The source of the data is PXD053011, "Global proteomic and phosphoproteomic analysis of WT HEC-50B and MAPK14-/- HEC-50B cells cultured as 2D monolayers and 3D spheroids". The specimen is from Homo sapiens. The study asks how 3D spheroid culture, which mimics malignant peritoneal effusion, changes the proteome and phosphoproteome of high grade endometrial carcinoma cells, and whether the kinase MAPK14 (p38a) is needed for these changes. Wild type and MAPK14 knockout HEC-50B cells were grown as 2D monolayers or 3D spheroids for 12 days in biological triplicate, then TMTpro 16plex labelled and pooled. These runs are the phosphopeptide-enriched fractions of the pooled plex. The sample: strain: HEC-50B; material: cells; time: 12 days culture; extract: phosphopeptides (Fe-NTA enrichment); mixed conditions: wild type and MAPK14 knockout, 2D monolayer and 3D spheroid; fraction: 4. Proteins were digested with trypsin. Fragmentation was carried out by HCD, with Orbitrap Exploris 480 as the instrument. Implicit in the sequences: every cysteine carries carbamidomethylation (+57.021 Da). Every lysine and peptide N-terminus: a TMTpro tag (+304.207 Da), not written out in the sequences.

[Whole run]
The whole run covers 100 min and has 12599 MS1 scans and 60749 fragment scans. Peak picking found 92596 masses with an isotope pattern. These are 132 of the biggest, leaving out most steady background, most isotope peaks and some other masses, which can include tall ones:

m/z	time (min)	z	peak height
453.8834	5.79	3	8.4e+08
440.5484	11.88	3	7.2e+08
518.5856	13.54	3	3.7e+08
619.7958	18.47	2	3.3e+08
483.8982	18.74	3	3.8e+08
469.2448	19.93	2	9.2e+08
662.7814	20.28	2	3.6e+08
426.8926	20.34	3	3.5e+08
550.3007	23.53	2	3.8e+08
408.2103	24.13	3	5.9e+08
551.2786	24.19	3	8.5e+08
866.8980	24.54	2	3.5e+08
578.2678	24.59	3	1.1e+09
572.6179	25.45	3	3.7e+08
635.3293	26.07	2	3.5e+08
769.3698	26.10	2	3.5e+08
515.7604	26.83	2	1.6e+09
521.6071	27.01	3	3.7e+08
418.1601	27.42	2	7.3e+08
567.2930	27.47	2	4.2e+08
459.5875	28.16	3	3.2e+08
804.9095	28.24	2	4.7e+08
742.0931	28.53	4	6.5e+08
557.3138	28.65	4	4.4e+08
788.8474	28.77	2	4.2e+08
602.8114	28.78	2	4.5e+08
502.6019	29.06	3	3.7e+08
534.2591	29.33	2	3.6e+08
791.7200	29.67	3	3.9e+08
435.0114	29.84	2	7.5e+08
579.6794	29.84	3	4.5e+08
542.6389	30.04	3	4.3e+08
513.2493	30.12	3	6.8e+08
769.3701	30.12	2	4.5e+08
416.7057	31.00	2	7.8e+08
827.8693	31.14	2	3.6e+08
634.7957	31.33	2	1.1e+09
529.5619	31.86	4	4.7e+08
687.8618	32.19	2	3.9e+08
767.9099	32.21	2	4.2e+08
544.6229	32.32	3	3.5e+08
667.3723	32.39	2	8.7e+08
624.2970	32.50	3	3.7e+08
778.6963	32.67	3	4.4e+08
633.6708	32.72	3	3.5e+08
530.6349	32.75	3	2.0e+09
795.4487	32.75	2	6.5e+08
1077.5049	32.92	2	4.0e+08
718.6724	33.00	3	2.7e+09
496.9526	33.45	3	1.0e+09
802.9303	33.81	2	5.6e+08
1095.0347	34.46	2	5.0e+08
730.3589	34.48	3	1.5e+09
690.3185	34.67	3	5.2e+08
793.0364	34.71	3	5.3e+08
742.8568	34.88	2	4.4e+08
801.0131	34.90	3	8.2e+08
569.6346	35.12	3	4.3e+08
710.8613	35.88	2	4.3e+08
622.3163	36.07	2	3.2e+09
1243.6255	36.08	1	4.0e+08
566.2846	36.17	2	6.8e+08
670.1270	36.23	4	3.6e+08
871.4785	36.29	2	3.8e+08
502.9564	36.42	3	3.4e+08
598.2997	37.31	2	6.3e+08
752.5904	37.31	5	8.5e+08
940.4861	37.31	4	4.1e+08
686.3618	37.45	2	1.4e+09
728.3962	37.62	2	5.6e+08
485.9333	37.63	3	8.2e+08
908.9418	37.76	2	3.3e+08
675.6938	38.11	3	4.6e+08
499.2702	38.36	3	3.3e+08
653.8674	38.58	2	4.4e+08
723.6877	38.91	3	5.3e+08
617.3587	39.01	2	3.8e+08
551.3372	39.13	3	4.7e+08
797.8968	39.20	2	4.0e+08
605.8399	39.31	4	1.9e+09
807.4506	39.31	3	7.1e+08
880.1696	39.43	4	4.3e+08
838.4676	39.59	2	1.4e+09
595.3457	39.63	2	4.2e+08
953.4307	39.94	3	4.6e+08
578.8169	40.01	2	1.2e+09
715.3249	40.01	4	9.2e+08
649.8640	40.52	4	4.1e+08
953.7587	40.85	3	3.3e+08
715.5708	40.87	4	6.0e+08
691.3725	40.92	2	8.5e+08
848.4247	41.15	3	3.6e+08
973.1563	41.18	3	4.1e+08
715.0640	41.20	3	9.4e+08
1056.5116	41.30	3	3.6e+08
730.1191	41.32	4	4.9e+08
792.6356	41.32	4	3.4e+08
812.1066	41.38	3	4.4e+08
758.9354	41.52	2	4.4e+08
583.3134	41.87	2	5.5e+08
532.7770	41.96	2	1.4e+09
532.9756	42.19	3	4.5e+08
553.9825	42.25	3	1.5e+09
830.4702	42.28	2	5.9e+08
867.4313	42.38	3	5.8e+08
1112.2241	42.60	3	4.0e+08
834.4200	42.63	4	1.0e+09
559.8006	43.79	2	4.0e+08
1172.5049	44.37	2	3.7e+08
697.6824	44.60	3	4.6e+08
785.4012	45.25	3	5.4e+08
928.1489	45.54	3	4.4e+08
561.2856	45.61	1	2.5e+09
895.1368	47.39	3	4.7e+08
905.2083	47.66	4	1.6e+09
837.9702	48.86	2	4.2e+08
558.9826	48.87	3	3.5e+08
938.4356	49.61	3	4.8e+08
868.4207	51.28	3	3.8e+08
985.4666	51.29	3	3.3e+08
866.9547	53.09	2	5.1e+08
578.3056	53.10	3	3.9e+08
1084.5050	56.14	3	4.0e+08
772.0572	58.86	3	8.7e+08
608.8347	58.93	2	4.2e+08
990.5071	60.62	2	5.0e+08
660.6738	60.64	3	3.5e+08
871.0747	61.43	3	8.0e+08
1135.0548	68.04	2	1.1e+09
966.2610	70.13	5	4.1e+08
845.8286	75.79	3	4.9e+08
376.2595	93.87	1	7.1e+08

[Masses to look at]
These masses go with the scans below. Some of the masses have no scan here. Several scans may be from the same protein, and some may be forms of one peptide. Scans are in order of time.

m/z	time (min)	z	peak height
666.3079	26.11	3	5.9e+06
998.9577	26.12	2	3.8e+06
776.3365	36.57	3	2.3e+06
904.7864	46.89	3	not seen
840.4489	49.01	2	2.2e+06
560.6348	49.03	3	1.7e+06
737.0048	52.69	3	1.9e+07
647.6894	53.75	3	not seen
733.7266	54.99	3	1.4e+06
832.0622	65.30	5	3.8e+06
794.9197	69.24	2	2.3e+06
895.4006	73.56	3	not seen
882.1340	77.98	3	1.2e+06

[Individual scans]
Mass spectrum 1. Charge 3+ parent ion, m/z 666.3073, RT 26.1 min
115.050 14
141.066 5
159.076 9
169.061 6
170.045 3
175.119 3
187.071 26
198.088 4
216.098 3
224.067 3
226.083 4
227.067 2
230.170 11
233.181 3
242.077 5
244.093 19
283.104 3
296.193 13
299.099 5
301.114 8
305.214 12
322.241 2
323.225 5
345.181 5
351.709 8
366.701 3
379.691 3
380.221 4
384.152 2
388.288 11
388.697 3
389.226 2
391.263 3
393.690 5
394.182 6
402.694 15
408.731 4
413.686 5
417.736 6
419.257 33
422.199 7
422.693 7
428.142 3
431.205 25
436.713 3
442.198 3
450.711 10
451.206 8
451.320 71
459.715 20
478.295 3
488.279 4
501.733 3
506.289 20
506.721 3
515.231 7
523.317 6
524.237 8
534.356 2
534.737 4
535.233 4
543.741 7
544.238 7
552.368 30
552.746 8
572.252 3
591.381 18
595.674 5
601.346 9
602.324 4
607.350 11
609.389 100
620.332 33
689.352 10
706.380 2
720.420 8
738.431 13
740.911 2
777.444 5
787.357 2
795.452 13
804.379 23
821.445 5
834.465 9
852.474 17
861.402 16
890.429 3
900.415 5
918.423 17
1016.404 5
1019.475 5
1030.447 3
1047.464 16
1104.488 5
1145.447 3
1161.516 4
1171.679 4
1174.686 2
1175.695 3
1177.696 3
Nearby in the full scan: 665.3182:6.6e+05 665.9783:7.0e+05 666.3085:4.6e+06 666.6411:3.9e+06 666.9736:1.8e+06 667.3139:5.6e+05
Putative IDs:
- NSNS(ph)DGGEGGEGTK	0.99
Protein: ADP-ribosylation factor GTPase-activating protein 1 (ARFGAP1, Q8N6T3)
Fragment annotation: y1+ 451.320; y2+ 552.368; y3+ 609.389; y4+ 738.431; y5+ 795.452; y6+ 852.474; b1+ 419.257; b2+ 506.289; b3+ 620.332; b7+ 1016.404; b8+ 1145.447; y2-H2O+ 534.356; y3-H2O+ 591.381; y3-H2O++ 296.193; y4-H2O+ 720.420; y5-H2O+ 777.444; y5-H2O++ 389.226; y6-H2O+ 834.465; y6-H2O++ 417.736; b2-H2O+ 488.279; b3-H2O+ 602.324; b4-H3PO4+ 689.352; b5-H3PO4+ 804.379; b6-H3PO4+ 861.402; b7-H3PO4+ 918.423; b8-H3PO4+ 1047.464; b9-H3PO4+ 1104.488; b10-H3PO4+ 1161.516; a1+ 391.263; a2+ 478.295; int GG 115.050; int GT-H2O 141.066; int GT 159.076; int GE-H2O 169.061; int GE 187.071; int GGE-H2O 226.083; int GGE 244.093; int GGEG 301.114; cleaved tag 305.214

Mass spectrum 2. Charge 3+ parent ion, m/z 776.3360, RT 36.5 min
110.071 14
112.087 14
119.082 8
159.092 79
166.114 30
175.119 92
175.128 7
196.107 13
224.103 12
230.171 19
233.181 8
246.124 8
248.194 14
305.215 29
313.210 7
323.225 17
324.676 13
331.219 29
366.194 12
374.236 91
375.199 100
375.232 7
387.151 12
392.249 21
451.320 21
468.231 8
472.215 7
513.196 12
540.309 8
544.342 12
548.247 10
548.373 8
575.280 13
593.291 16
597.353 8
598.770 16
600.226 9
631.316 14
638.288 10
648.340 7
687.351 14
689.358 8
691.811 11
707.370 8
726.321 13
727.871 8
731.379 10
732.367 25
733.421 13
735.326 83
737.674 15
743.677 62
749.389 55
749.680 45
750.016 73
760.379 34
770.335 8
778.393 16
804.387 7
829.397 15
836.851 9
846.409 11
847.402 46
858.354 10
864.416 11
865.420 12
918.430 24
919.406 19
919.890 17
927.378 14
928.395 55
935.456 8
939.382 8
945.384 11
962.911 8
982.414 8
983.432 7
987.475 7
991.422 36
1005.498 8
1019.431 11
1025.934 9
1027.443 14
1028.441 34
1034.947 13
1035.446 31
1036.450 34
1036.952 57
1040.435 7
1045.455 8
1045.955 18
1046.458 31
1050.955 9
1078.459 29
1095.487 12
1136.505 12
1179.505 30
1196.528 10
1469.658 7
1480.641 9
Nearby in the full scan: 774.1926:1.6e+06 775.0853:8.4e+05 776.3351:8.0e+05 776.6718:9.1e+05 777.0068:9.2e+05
Putative IDs:
- S(ph)PSSDSWTCADTSTERR	0.98
Protein: ADP-ribosylation factor GTPase-activating protein 1 (ARFGAP1, Q8N6T3)
Fragment annotation: y1+ 175.119; y2+ 331.219; y2++ 166.114; y5+ 648.340; y5++ 324.676; y6+ 749.389; y6++ 375.199; y7+ 864.416; y8+ 935.456; y8++ 468.231; y9+ 1095.487; y9++ 548.247; y10+ 1196.528; y10++ 598.770; y11++ 691.811; y12+ 1469.658; y12++ 735.326; y16++ 928.395; b1+ 472.215; b5+ 858.354; b6+ 945.384; y2-H2O+ 313.210; y5-NH3+ 631.316; y6-H2O+ 731.379; y6-NH3+ 732.367; y6-H2O++ 366.194; y7-H2O+ 846.409; y8-NH3+ 918.430; y9-NH3+ 1078.459; y10-NH3+ 1179.505; y12-H2O++ 726.321; y16-NH3++ 919.890; b3-H2O+ 638.288; b5-H3PO4+ 760.379; b6-H3PO4+ 847.402; b6-H2O+ 927.378; b11-H3PO4+ 1480.641; p-H3PO4+++ 743.677; p-H2O+++ 770.335; int PSSD 387.151; imm. R-NH3 112.087; imm. W 159.092; cleaved tag 305.215; y7+ isotope 865.420

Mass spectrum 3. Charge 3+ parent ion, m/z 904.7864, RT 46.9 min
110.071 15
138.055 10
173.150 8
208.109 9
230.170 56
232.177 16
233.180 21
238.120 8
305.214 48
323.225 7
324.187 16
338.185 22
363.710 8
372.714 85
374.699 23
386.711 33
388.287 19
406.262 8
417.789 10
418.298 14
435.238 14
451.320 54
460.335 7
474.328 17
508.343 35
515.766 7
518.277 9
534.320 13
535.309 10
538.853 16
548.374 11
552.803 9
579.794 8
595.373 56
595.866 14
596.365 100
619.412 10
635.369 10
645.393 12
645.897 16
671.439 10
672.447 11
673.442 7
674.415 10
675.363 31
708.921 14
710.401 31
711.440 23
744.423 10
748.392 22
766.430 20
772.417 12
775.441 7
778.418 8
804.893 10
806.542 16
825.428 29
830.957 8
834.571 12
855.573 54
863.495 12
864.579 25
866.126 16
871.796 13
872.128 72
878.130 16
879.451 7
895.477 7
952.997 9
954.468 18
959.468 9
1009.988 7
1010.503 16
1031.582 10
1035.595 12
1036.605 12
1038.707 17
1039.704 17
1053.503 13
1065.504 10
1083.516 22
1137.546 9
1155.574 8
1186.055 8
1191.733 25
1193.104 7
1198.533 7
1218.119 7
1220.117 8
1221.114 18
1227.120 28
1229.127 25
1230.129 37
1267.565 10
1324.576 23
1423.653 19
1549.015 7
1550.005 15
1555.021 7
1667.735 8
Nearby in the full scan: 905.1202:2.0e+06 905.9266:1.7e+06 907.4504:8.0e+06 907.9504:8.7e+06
Putative IDs: unknown

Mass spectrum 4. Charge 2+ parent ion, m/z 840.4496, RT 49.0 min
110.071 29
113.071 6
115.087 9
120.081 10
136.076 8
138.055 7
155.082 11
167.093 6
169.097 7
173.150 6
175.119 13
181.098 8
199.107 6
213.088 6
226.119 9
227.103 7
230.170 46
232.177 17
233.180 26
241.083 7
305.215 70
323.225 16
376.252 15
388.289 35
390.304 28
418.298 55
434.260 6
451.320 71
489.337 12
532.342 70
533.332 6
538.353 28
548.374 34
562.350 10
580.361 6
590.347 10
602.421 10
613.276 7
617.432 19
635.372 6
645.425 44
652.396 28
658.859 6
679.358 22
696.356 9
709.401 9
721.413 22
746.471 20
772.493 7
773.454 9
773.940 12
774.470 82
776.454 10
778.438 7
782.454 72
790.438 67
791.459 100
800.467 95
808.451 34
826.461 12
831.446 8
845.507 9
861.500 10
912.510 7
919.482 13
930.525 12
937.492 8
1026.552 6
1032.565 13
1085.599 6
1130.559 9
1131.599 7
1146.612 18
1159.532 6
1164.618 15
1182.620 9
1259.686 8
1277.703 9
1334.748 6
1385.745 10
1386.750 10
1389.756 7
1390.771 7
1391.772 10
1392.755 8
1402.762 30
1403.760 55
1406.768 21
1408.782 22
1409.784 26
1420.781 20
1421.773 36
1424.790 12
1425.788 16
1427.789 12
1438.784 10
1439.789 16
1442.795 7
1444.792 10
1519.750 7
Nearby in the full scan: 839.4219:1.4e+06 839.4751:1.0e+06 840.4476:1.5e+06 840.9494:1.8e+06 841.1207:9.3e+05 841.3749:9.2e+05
Putative IDs:
- LNLESS(ph)NSK	0.99
Protein: Cell division cycle protein 27 homolog (CDC27, P30260)
Fragment annotation: y1+ 451.320; y2+ 538.353; y3+ 652.396; b1+ 418.298; b2+ 532.342; b3+ 645.425; b4+ 774.470; b5+ 861.500; y3-NH3+ 635.372; y4-H3PO4+ 721.413; y5-H3PO4+ 808.451; y6-H3PO4+ 937.492; y8-H3PO4+ 1164.618; b6-H3PO4+ 930.525; b8-H3PO4+ 1131.599; a1+ 390.304; a3+ 617.432; a4+ 746.471; p-H3PO4++ 791.459; p-H2O++ 831.446; cleaved tag 305.215

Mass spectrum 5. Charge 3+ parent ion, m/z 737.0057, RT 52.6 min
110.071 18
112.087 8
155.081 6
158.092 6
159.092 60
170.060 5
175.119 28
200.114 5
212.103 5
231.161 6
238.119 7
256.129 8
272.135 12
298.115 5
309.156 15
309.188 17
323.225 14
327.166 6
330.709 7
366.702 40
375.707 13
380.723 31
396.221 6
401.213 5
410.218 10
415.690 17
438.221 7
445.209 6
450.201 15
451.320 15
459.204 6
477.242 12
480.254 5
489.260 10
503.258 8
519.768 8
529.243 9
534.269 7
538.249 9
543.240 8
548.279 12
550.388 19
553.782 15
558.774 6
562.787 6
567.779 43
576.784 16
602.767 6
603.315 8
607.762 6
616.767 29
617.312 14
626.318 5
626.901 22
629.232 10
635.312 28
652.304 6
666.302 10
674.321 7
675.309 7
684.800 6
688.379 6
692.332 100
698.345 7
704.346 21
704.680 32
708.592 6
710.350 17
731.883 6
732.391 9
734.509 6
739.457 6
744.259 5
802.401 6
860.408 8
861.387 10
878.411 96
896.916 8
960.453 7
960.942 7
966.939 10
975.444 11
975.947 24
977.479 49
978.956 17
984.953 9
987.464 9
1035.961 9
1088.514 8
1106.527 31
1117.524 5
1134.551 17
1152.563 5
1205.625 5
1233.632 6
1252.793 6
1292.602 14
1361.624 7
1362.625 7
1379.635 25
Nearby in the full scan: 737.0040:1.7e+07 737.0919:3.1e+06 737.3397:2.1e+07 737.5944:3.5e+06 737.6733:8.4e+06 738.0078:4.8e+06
Putative IDs:
- RSS(ph)DSWEVWGSASTNR	0.65
- RS(ph)SDSWEVWGSASTNR	0.35
Protein: ADP-ribosylation factor GTPase-activating protein 1 (ARFGAP1, Q8N6T3)
Fragment annotation (top candidate): y1+ 175.119; y4+ 477.242; y5+ 548.279; y6+ 635.312; y7+ 692.332; y8+ 878.411; y9+ 977.479; y10+ 1106.527; y11+ 1292.602; y12+ 1379.635; b1++ 231.161; b4++ 415.690; b5++ 459.204; b7++ 616.767; b8++ 666.302; y1-NH3+ 158.092; y2-NH3+ 272.135; y6-H2O++ 309.156; y7-H2O+ 674.321; y7-NH3+ 675.309; y8-H2O+ 860.408; y8-NH3+ 861.387; y9-NH3+ 960.453; y10-H2O+ 1088.514; y12-H2O+ 1361.624; b3-H3PO4++ 309.188; b4-H3PO4+ 732.391; b4-H3PO4++ 366.702; b5-H3PO4++ 410.218; b5-H2O++ 450.201; b6-H3PO4++ 503.258; b6-H2O++ 543.240; b7-H3PO4+ 1134.551; b7-H3PO4++ 567.779; b7-H2O++ 607.762; b9-H3PO4++ 710.350; p-H3PO4+++ 704.346; imm. R-NH3 112.087; imm. W 159.092; p-H3PO4+++ isotope 704.680; y12-H2O+ isotope 1362.625

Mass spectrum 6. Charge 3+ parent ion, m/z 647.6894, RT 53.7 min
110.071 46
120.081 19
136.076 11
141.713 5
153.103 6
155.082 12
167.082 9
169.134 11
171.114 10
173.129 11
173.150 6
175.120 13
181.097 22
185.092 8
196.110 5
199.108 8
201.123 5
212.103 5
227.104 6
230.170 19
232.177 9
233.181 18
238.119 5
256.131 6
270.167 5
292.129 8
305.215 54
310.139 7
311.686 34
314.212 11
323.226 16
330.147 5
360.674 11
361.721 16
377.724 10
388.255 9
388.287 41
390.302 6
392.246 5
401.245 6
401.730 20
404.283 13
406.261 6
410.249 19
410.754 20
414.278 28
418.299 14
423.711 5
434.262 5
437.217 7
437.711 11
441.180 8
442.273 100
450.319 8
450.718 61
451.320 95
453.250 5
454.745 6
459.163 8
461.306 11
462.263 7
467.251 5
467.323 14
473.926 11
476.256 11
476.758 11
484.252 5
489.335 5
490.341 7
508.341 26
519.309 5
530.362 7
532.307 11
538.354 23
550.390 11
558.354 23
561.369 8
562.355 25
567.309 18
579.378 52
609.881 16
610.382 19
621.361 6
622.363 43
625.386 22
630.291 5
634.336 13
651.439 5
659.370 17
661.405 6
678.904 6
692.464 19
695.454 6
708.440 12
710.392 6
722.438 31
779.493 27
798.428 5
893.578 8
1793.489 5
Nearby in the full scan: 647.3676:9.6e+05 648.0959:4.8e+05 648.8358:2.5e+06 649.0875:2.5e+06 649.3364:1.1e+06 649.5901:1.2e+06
Putative IDs:
- HPT(ph)PTMLSIQK	0.98
Protein: Transcription elongation regulator 1 (TCERG1, O14776)
Fragment annotation: y1+ 451.320; y2+ 579.378; y3+ 692.464; y4+ 779.493; b1+ 442.273; b2++ 270.167; b3++ 360.674; y2-H2O+ 561.369; y2-NH3+ 562.355; b3-H3PO4+ 622.363; b3-H3PO4++ 311.686; b5-H2O++ 450.718; b6-H3PO4++ 476.256; a1+ 414.278; int PTM 330.147; imm. H 110.071; cleaved tag 305.215; b6-H3PO4++ isotope 476.758

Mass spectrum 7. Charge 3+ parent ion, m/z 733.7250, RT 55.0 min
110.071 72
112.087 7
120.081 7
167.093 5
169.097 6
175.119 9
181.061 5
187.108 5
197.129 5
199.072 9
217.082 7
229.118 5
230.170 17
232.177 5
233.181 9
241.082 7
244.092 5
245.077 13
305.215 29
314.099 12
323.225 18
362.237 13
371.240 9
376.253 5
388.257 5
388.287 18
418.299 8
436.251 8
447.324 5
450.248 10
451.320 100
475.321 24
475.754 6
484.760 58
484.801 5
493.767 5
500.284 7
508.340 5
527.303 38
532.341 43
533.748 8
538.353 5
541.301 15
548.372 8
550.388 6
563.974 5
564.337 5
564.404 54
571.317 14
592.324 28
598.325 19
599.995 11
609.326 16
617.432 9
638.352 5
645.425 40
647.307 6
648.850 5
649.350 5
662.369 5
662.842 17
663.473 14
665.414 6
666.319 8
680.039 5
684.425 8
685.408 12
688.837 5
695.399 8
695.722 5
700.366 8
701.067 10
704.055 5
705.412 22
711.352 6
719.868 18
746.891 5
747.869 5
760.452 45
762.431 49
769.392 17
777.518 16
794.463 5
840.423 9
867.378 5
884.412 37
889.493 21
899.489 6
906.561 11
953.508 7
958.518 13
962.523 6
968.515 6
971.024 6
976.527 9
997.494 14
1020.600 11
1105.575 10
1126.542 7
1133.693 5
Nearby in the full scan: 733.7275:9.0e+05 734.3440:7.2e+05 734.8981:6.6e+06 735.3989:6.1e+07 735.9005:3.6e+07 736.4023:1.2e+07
Putative IDs:
- ASELGHS(ph)LNENVLK	0.99
Protein: ADP-ribosylation factor GTPase-activating protein 1 (ARFGAP1, Q8N6T3)
Fragment annotation: y1+ 451.320; y2+ 564.404; y3+ 663.473; y4+ 777.518; y5+ 906.561; y6+ 1020.600; y7+ 1133.693; b1+ 376.253; b3+ 592.324; b4+ 705.412; b5+ 762.431; b6+ 899.489; b6++ 450.248; b7++ 533.748; b9++ 647.307; b7-H3PO4+ 968.515; b7-H3PO4++ 484.760; b8-H3PO4++ 541.301; b9-H3PO4++ 598.325; b10-H3PO4++ 662.842; b11-H3PO4++ 719.868; p-H3PO4+++ 701.067; int SE-H2O 199.072; int SE 217.082; int NE 244.092; imm. H 110.071; cleaved tag 305.215

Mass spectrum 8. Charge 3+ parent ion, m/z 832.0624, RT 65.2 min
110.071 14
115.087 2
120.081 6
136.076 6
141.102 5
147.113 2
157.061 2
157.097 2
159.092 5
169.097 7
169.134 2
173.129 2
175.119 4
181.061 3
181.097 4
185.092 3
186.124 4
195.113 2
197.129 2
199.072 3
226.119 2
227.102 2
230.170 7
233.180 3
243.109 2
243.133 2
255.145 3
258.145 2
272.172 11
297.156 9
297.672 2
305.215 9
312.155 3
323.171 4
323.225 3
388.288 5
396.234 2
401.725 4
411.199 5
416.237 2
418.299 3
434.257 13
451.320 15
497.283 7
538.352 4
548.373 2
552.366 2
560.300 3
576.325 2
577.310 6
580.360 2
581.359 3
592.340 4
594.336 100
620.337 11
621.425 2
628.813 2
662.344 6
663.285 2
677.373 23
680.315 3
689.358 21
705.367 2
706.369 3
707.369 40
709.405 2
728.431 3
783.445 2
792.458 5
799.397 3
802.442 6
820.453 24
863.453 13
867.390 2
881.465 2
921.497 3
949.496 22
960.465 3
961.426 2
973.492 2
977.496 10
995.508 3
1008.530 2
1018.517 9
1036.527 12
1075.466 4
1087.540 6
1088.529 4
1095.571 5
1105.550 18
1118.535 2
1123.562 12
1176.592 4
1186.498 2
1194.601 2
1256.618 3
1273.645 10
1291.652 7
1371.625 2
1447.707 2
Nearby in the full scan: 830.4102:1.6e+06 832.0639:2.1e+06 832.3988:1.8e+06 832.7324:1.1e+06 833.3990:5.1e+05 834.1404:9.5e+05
Putative IDs:
- EWSLESSPAQNWT(ph)PPQPR	0.99
Protein: ADP-ribosylation factor GTPase-activating protein 1 (ARFGAP1, Q8N6T3)
Fragment annotation: y1+ 175.119; y2+ 272.172; y4+ 497.283; y5+ 594.336; y5++ 297.672; y7+ 961.426; y8+ 1075.466; y11+ 1371.625; b1+ 434.257; b2+ 620.337; b3+ 707.369; b4+ 820.453; b5+ 949.496; b6+ 1036.527; b7+ 1123.562; b9+ 1291.652; y2-NH3+ 255.145; y5-NH3+ 577.310; y6-H3PO4+ 677.373; y7-H3PO4+ 863.453; y8-H3PO4+ 977.496; y9-NH3+ 1186.498; y10-H3PO4+ 1176.592; y13-H3PO4+ 1447.707; b3-H2O+ 689.358; b4-H2O+ 802.442; b6-H2O+ 1018.517; b7-H2O+ 1105.550; b9-H2O+ 1273.645; a2+ 592.340; a4+ 792.458; a5+ 921.497; a6+ 1008.530; a7+ 1095.571; p-H3PO4+++ 799.397; int PA-CO 141.102; int SP-CO 157.097; int PA 169.097; int SP 185.092; int PP 195.113; int PQ 226.119; int QN 243.109; int LE 243.133; int PAQ 297.156; int PPQ 323.171; int PAQN 411.199; imm. W 159.092; cleaved tag 305.215

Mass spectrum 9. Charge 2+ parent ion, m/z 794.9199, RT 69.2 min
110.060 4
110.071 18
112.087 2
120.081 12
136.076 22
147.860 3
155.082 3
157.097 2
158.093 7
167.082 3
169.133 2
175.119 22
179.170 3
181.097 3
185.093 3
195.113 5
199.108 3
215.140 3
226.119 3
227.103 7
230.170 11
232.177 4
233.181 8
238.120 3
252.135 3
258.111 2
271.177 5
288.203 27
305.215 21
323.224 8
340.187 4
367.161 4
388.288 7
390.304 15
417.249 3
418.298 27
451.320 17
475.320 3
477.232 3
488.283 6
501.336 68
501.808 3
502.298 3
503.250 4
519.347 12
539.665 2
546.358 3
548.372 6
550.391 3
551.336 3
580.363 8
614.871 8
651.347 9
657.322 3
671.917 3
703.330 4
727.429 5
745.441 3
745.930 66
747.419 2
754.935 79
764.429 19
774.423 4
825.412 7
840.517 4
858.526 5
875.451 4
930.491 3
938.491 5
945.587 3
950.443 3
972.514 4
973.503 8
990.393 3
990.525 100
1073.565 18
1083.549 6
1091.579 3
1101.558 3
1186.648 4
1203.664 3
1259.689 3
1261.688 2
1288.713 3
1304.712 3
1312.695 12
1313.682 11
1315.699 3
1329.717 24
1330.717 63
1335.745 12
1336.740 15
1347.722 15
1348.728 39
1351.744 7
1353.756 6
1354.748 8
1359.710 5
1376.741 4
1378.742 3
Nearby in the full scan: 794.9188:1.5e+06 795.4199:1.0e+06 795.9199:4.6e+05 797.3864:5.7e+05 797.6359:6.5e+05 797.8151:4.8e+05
Putative IDs:
- LT(ph)PELYAELR	0.99
Protein: Creatine kinase B-type (CKB, P12277)
Fragment annotation: y1+ 175.119; y2+ 288.203; y3+ 417.249; y4+ 488.283; y5+ 651.347; y6+ 764.429; y8+ 990.525; b1+ 418.298; b4+ 825.412; b5+ 938.491; b6+ 1101.558; y1-NH3+ 158.093; y2-NH3+ 271.177; y8-H2O+ 972.514; y8-NH3+ 973.503; y9-H3PO4+ 1073.565; b2-H3PO4+ 501.336; b4-H3PO4+ 727.429; b5-H3PO4+ 840.517; b6-H2O+ 1083.549; b8-H3PO4+ 1203.664; a1+ 390.304; p-H3PO4++ 745.930; int PE-CO 199.108; int PE 227.103; int PEL 340.187; int ELYA 477.232; int PELY 503.250; int PELYAE 703.330; imm. R-NH3 112.087; imm. Y 136.076; cleaved tag 305.215

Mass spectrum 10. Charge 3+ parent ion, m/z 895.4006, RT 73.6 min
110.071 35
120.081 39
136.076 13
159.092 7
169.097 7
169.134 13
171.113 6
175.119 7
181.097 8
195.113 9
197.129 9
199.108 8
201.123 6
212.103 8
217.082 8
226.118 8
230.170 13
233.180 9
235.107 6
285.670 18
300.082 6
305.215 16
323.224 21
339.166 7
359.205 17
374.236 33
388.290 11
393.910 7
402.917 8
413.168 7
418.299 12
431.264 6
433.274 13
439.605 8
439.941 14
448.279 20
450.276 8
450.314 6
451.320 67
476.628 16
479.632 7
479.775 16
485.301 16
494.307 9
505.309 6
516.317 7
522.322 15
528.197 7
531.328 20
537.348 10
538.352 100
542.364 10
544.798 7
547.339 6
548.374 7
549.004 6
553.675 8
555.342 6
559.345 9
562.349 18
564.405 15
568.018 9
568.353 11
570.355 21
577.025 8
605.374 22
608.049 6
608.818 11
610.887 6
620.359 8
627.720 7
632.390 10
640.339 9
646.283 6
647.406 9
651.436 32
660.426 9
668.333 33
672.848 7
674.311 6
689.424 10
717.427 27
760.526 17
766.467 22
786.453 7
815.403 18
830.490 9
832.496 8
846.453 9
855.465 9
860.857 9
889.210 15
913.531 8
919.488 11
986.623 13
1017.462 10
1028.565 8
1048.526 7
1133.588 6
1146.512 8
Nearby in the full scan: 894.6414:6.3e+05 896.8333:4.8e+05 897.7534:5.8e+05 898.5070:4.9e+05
Putative IDs:
- S(ph)PVFSDEDS(ph)DLDFDISK	0.99
Protein: U3 small nucleolar ribonucleoprotein protein MPP10 (MPHOSPH10, O00566)
Fragment annotation: y1+ 451.320; y2+ 538.352; y3+ 651.436; y4+ 766.467; y5+ 913.531; y6+ 1028.565; b3+ 668.333; b4+ 815.403; b6+ 1017.462; b7+ 1146.512; b3-H3PO4+ 570.355; b4-H3PO4+ 717.427; b6-H3PO4+ 919.488; b7-H3PO4+ 1048.526; a3+ 640.339; imm. F 120.081; cleaved tag 305.215

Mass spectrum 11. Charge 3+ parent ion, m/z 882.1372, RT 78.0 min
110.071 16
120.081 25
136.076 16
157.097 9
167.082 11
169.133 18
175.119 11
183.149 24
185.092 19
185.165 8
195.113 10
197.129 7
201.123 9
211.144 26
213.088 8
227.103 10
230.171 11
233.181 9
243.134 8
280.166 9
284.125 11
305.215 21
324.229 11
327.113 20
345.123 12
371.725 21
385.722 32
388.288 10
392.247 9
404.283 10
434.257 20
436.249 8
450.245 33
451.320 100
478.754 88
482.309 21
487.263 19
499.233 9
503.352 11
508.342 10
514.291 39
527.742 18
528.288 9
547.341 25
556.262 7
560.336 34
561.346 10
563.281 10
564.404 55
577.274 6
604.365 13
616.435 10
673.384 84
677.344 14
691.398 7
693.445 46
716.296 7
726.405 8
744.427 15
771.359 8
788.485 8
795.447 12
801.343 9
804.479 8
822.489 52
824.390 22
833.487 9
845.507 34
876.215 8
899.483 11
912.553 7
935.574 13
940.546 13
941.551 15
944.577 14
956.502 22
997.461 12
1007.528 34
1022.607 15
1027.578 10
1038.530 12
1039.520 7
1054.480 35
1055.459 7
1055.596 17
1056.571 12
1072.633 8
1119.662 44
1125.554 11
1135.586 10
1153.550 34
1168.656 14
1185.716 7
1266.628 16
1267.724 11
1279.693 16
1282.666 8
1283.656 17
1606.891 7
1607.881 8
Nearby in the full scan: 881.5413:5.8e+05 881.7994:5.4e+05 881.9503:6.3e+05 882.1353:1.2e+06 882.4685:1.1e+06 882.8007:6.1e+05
Putative IDs:
- ELGS(ph)PEGVLVCPSIEELK	0.90
Protein: PAN2-PAN3 deadenylation complex catalytic subunit PAN2 (PAN2, Q504Q3)
Fragment annotation: y1+ 451.320; y2+ 564.404; y3+ 693.445; y4+ 822.489; y5+ 935.574; y6+ 1022.607; y7+ 1119.662; y7++ 560.336; y8+ 1279.693; b1+ 434.257; b2+ 547.341; b3+ 604.365; b4+ 771.359; b6+ 997.461; b7+ 1054.480; b8+ 1153.550; b9+ 1266.628; y4-H2O+ 804.479; b4-H3PO4+ 673.384; b6-H3PO4+ 899.483; b7-H3PO4+ 956.502; b9-H3PO4+ 1168.656; b10-H3PO4+ 1267.724; a8+ 1125.554; int PEG 284.125; int CPS-H2O 327.113; int CPS 345.123; int PSIEE 556.262; cleaved tag 305.215

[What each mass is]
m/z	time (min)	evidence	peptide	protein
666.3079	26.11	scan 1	NSNS(ph)DGGEGGEGTK	ARFGAP1
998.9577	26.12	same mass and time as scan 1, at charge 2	NSNS(ph)DGGEGGEGTK	ARFGAP1
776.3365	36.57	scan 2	S(ph)PSSDSWTCADTSTERR	ARFGAP1
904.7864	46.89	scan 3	no label	-
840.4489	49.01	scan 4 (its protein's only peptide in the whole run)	LNLESS(ph)NSK	CDC27 (rests on one peptide)
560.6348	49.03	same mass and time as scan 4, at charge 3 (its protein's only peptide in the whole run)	LNLESS(ph)NSK	CDC27 (rests on one peptide)
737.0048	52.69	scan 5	RSS(ph)DSWEVWGSASTNR (site uncertain)	ARFGAP1
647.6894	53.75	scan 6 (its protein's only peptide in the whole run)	HPT(ph)PTMLSIQK	TCERG1 (rests on one peptide)
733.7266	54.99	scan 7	ASELGHS(ph)LNENVLK	ARFGAP1
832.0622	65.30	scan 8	EWSLESSPAQNWT(ph)PPQPR	ARFGAP1
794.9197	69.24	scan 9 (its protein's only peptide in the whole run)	LT(ph)PELYAELR	CKB (rests on one peptide)
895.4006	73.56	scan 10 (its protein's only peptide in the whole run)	S(ph)PVFSDEDS(ph)DLDFDISK	MPHOSPH10 (rests on one peptide)
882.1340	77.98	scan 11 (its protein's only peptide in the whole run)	ELGS(ph)PEGVLVCPSIEELK	PAN2 (rests on one peptide)

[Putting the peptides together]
- Scans 1, 2, 5, 7 and 8: 5 peptides of ADP-ribosylation factor GTPase-activating protein 1 (ARFGAP1, Q8N6T3). These scans cover residues 123-140, 240-253 and 343-388 of its 406 residues.